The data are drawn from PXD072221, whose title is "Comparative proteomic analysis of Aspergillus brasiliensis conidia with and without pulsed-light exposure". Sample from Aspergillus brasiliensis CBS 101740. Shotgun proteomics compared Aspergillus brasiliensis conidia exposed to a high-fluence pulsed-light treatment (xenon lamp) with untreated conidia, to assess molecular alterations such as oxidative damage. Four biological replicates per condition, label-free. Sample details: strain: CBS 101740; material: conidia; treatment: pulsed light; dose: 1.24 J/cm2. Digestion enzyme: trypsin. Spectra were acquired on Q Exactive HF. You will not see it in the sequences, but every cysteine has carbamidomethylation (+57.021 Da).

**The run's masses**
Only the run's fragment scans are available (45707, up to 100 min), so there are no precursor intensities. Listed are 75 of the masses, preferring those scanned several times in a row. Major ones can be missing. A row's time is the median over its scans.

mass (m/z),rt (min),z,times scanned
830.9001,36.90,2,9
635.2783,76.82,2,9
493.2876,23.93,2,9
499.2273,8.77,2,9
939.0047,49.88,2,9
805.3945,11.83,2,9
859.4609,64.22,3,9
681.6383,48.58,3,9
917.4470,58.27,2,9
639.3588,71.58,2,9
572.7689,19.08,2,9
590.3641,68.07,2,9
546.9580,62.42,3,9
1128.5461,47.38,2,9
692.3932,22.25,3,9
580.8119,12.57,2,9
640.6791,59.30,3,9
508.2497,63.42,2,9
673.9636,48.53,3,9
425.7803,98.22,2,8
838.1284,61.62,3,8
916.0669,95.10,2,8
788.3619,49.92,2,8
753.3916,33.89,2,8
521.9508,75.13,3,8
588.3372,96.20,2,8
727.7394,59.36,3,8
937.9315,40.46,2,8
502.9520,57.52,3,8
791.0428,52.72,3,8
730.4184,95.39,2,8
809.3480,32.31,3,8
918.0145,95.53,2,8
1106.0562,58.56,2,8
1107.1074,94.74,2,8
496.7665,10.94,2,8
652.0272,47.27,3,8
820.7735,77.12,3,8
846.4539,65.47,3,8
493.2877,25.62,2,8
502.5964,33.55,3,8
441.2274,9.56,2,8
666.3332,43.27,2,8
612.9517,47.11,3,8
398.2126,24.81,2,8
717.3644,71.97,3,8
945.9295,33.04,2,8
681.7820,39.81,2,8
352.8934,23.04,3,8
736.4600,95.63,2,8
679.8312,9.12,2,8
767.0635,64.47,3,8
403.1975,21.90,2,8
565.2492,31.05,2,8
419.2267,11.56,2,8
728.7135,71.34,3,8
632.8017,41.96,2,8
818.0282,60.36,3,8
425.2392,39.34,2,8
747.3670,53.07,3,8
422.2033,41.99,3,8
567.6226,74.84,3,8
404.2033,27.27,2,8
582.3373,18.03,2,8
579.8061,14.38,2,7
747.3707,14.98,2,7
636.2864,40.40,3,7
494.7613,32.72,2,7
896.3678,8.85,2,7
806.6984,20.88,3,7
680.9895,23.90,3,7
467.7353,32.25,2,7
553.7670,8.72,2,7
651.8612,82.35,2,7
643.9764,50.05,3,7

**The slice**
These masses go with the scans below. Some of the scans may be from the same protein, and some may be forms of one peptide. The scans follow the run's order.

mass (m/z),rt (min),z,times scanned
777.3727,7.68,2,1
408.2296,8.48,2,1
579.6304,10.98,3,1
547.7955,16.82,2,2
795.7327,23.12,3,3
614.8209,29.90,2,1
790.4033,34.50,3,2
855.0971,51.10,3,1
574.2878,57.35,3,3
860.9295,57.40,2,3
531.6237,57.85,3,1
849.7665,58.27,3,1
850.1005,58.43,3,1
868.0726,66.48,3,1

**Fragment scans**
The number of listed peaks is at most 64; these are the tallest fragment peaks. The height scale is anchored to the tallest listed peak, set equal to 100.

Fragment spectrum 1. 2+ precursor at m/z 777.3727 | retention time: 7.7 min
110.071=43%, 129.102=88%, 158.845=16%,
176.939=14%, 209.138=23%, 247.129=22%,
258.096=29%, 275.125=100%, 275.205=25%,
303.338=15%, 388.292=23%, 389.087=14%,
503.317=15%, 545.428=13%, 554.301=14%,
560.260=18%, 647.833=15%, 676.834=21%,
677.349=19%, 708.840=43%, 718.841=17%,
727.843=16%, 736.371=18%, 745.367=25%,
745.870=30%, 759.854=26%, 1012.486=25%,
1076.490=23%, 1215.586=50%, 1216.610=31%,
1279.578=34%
Suggested sequence: HHGIDAM[Oxidation]SADDLKK [90%]
Ion assignments: 275.125: b2 | 129.102: y1-H2O | 110.071: H immonium | 708.840: y13 2+ | 745.870: precursor-CH4SO 2+ M+1 | 275.205: y2 | 745.367: precursor-CH4SO 2+ | 388.292: y3 | 247.129: a2 | 560.260: b5 | 503.317: y4

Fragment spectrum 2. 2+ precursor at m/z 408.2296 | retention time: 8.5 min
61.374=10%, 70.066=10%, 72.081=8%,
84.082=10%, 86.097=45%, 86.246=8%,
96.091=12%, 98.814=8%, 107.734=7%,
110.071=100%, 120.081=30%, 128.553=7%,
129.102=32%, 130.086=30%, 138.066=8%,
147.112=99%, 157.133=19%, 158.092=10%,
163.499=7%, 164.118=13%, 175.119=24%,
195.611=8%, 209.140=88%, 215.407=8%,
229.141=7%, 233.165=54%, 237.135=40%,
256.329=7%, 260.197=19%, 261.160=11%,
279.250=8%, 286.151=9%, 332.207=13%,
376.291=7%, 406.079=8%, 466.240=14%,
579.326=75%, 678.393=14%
Suggested sequence: HVLYAGR [95%]
Ion assignments: 110.071: H immonium | 209.140: a2 | 579.326: y5 | 86.097: L/I immonium | 237.135: b2 | 175.119: y1 | 678.393: y6 | 466.240: y4 | 332.207: b3-H2O | 158.092: y1-NH3 | 286.151: y3-NH3 | 72.081: V immonium

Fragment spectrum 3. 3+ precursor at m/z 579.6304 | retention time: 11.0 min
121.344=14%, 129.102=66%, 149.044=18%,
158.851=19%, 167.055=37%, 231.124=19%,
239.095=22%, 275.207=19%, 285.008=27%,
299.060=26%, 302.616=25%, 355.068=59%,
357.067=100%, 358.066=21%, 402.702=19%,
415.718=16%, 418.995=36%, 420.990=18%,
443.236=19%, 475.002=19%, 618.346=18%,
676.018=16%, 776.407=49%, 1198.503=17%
Suggested sequence: AKHHGIDAMSADDLKK [90%]
Ion assignments: 129.102: y1-H2O | 776.407: y7 | 275.207: y2 | 618.346: y5 | 415.718: b8 2+

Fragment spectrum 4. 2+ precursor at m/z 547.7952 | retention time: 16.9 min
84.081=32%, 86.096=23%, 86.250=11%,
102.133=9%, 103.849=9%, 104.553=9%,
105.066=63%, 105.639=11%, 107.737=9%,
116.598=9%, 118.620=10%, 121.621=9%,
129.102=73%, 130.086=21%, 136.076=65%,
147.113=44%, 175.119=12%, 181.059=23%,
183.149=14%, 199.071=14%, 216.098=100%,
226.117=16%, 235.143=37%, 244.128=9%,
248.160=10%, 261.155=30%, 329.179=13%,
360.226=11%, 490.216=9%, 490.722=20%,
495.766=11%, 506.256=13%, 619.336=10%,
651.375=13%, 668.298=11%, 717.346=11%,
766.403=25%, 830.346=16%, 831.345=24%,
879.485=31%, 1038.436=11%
Suggested sequence: SQLDKYVNK [99%]
Ion assignments: 216.098: b2 | 129.102: y1-H2O | 136.076: Y immonium | 147.113: y1 | 84.081: K-NH3 immonium | 879.485: y7 | 261.155: y2 | 766.403: y6 | 86.096: L/I immonium | 130.086: y1-NH3 | 199.071: b2-NH3 | 329.179: b3 | 651.375: y5 | 506.256: y4-NH3 | 717.346: b6-H2O | 495.766: y8-NH3 2+ | 360.226: y3 | 244.128: y2-NH3

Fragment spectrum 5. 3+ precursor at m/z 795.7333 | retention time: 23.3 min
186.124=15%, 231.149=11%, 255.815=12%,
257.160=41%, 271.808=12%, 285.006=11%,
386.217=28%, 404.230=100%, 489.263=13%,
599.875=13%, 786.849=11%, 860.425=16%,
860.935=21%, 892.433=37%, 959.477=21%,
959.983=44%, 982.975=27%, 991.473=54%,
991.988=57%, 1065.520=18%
Suggested sequence: AGKFPTPVSHAEDM[Oxidation]ANKVNEVK [60%]
Ion assignments: 404.230: b4 | 991.473: y18 2+ | 959.983: y18-CH4SO 2+ M+1 | 257.160: b3 | 892.433: y16 2+ | 386.217: b4-H2O | 982.975: y18-NH3 2+ | 959.477: y18-CH4SO 2+ | 186.124: int(GK) | 489.263: y4

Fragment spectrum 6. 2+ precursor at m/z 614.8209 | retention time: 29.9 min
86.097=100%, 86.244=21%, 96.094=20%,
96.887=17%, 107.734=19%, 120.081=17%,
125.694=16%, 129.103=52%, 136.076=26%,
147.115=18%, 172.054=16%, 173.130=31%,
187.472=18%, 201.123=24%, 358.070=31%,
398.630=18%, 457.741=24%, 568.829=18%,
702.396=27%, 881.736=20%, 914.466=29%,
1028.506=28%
Suggested sequence: ISGGPDGFTLHK [90%]
Ion assignments: 86.097: L/I immonium | 129.103: y1-H2O | 173.130: a2 | 914.466: y8 | 1028.506: y10 | 702.396: y6 | 201.123: b2 | 457.741: y8 2+ | 147.115: y1 | 120.081: F immonium

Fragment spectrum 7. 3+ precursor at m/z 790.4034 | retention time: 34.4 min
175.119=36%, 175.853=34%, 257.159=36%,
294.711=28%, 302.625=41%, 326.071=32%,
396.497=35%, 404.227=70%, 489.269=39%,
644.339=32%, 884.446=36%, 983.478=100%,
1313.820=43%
Suggested sequence: AGKFPTPVSHAEDMANKVNEVK [60%]
Ion assignments: 983.478: y18 2+ | 404.227: b4 | 489.269: y4 | 257.159: b3 | 884.446: y16 2+

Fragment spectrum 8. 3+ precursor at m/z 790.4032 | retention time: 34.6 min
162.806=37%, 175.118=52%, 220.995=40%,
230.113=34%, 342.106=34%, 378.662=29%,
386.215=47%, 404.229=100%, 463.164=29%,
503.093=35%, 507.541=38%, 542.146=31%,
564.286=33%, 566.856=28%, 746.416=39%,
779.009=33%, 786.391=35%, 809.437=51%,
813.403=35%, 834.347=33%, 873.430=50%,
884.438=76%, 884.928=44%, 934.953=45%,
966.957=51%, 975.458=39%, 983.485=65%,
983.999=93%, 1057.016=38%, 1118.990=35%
Suggested sequence: AGKFPTPVSHAEDMANKVNEVK [60%]
Ion assignments: 404.229: b4 | 884.438: y16 2+ | 983.485: y18 2+ | 386.215: b4-H2O | 934.953: y17 2+ | 1057.016: y19 2+ | 786.391: y14 2+

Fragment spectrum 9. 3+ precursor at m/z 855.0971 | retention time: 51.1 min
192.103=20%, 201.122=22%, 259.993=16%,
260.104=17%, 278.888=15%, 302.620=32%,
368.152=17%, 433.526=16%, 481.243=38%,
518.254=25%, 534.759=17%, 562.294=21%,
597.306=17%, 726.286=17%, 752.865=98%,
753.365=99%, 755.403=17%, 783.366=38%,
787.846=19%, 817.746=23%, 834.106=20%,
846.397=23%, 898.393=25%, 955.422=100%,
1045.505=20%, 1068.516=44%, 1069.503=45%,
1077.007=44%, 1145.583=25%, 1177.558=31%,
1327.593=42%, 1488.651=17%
Suggested sequence: LPTVPRPNM[Oxidation]TICVLGDQHDLDR [90%]
Ion assignments: 955.422: y8 | 1077.007: y18 2+ | 1068.516: y9 | 1327.593: y11 | 783.366: y6 | 518.254: y4 | 898.393: y7 | 562.294: b10 2+ | 534.759: y9 2+

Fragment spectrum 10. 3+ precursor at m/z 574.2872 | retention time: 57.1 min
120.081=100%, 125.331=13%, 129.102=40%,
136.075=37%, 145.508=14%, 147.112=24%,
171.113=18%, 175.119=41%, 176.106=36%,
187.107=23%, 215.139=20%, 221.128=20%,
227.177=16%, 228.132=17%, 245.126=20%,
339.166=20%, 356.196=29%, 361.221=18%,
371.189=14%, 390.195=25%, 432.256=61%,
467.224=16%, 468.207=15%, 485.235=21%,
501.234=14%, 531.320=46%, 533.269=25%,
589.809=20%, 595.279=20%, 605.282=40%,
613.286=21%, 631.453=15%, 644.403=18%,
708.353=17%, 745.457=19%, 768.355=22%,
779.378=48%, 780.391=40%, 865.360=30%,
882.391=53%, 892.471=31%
Suggested sequence: QNIEQLLNYSQNEK [99%]
Ion assignments: 882.391: y7 | 605.282: y5 | 129.102: y1-H2O | 136.075: Y immonium | 865.360: y7-NH3 | 356.196: b3 | 390.195: y3 | 147.112: y1 | 768.355: y6 | 613.286: b5 | 485.235: b4 | 339.166: b3-NH3 | 595.279: b5-H2O | 467.224: b4-H2O | 468.207: b4-NH3 | 371.189: int(IEQ) | 501.234: y4-NH3

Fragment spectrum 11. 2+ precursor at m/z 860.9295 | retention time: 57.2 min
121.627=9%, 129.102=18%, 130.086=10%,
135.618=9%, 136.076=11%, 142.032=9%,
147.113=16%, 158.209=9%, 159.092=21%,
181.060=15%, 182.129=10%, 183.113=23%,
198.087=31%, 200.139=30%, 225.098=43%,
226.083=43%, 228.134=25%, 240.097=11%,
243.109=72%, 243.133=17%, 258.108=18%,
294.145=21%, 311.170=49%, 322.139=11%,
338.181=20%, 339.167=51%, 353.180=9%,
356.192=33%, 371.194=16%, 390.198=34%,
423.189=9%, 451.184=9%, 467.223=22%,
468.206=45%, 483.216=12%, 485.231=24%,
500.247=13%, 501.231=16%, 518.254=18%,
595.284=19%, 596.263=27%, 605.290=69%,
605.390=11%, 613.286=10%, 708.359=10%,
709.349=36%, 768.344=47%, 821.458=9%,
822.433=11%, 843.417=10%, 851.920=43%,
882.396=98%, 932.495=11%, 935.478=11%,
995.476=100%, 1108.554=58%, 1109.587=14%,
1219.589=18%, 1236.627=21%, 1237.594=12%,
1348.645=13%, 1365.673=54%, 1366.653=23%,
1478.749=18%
Same neutral mass as scan 10, in a different charge state and at about the same time. Shared peaks include that scan's b3, b4, b5, y1, y3, y5, y6 and y7.
Suggested sequence: QNIEQLLNYSQNEK [99%]
Ion assignments: 995.476: y8 | 882.396: y7 | 243.109: b2 | 605.290: y5 | 1108.554: y9 | 1365.673: y11 | 339.167: b3-NH3 | 768.344: y6 | 468.206: b4-NH3 | 851.920: precursor-H2O 2+ | 225.098: b2-H2O | 226.083: b2-NH3 | 709.349: b6-NH3 | 390.198: y3 | 356.192: b3 | 200.139: int(NI-CO) | 596.263: b5-NH3 | 228.134: int(NI) | 485.231: b4 | 467.223: b4-H2O | 1236.627: y10 | 338.181: b3-H2O | 595.284: b5-H2O | 258.108: int(EQ) | 518.254: y4 | 1478.749: y12 | 1219.589: y10-NH3 | 129.102: y1-H2O | 243.133: int(IE) | 371.194: int(IEQ) | 147.113: y1 | 501.231: y4-NH3 | 1348.645: y11-NH3 | 500.247: y4-H2O | 822.433: b7-NH3 | 136.076: Y immonium | 935.478: b8-H2O | 240.097: int(EQ-H2O) | 613.286: b5 | 130.086: y1-NH3 | 708.359: b6-H2O | 353.180: int(IEQ-H2O) | 821.458: b7-H2O

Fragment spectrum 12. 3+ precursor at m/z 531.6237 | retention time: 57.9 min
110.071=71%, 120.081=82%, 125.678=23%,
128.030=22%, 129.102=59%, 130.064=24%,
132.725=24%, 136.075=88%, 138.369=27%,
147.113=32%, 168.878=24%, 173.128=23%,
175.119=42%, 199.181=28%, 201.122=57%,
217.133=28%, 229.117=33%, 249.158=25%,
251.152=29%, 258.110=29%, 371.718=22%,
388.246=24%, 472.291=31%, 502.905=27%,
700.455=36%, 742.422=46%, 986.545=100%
Suggested sequence: VEQLHPFPWAQLK [90%]
Ion assignments: 986.545: y8 | 120.081: F immonium | 110.071: H immonium | 129.102: y1-H2O | 201.122: a2 | 742.422: y6 | 229.117: b2 | 147.113: y1 | 251.152: int(LH) | 258.110: int(EQ) | 371.718: y6 2+

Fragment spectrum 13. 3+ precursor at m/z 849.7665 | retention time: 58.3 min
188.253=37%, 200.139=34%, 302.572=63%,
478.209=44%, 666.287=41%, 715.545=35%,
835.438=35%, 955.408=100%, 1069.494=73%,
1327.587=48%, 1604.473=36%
Suggested sequence: LPTVPRPNMTICVLGDQHDLDR [60%]
Ion assignments: 955.408: y8 | 1327.587: y11 | 478.209: y8 2+

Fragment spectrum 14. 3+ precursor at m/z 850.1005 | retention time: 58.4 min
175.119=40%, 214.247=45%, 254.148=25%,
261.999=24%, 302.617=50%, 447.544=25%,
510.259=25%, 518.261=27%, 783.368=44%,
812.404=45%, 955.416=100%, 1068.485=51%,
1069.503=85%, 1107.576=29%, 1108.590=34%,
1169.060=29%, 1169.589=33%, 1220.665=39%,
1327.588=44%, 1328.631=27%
Suggested sequence: LPTVPRPNMTICVLGDQHDLDR isolated at M+1 [90%]
Ion assignments: 955.416: y8 | 1068.485: y9 | 783.368: y6 | 1327.588: y11 | 175.119: y1 | 1220.665: b11 | 1169.060: y20 2+ | 1107.576: b10 | 518.261: y4

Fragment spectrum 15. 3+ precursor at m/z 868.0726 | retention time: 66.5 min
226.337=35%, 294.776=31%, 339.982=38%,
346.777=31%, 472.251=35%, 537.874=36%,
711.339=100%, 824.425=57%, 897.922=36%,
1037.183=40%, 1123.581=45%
Suggested sequence: SDIENFTGDSHFQWIIPDSAHGK isolated at M+1 [60%]
Ion assignments: 711.339: y7 | 824.425: y8 | 1123.581: y10 | 897.922: y16 2+

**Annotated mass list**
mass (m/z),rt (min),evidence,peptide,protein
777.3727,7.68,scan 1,HHGIDAM[Oxidation]SADDLKK,FAD/NAD(P)-binding domain-containing protein (A0A1L9UQ54)
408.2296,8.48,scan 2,HVLYAGR,"2-oxoglutarate dehydrogenase, mitochondrial (A0A1L9UH99)"
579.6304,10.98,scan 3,AKHHGIDAMSADDLKK,FAD/NAD(P)-binding domain-containing protein (A0A1L9UQ54)
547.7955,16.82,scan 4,SQLDKYVNK,"2-oxoglutarate dehydrogenase, mitochondrial (A0A1L9UH99)"
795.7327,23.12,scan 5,AGKFPTPVSHAEDM[Oxidation]ANKVNEVK (uncertain),"FAD/NAD(P)-binding domain-containing protein (A0A1L9UQ54), if the peptide is right"
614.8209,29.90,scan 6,ISGGPDGFTLHK,"2-oxoglutarate dehydrogenase, mitochondrial (A0A1L9UH99)"
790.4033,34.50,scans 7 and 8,AGKFPTPVSHAEDMANKVNEVK (uncertain),"FAD/NAD(P)-binding domain-containing protein (A0A1L9UQ54), if the peptide is right"
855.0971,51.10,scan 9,LPTVPRPNM[Oxidation]TICVLGDQHDLDR,FAD/NAD(P)-binding domain-containing protein (A0A1L9UQ54)
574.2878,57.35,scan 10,QNIEQLLNYSQNEK,FAD/NAD(P)-binding domain-containing protein (A0A1L9UQ54)
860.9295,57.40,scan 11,QNIEQLLNYSQNEK,FAD/NAD(P)-binding domain-containing protein (A0A1L9UQ54)
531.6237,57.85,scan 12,VEQLHPFPWAQLK,"2-oxoglutarate dehydrogenase, mitochondrial (A0A1L9UH99)"
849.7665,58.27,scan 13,LPTVPRPNMTICVLGDQHDLDR (uncertain),"FAD/NAD(P)-binding domain-containing protein (A0A1L9UQ54), if the peptide is right"
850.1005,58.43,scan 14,LPTVPRPNMTICVLGDQHDLDR isolated at M+1,FAD/NAD(P)-binding domain-containing protein (A0A1L9UQ54)
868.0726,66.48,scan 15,SDIENFTGDSHFQWIIPDSAHGK isolated at M+1 (uncertain),"2-oxoglutarate dehydrogenase, mitochondrial (A0A1L9UH99), if the peptide is right"

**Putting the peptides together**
- Scans 1, 3, 9, 10, 11 and 14: 4 peptides of FAD/NAD(P)-binding domain-containing protein (ASPBRDRAFT_122481, A0A1L9UQ54). These scans cover residues 648-661 and 692-729 of its 854 residues. Scans 5, 7, 8 and 13 may belong here too.
- Scans 2, 4, 6 and 12: 4 peptides of 2-oxoglutarate dehydrogenase, mitochondrial (ASPBRDRAFT_43970, A0A1L9UH99). These scans cover residues 561-569, 647-658, 953-965 and 1011-1017 of its 1053 residues. Scan 15 may belong here too.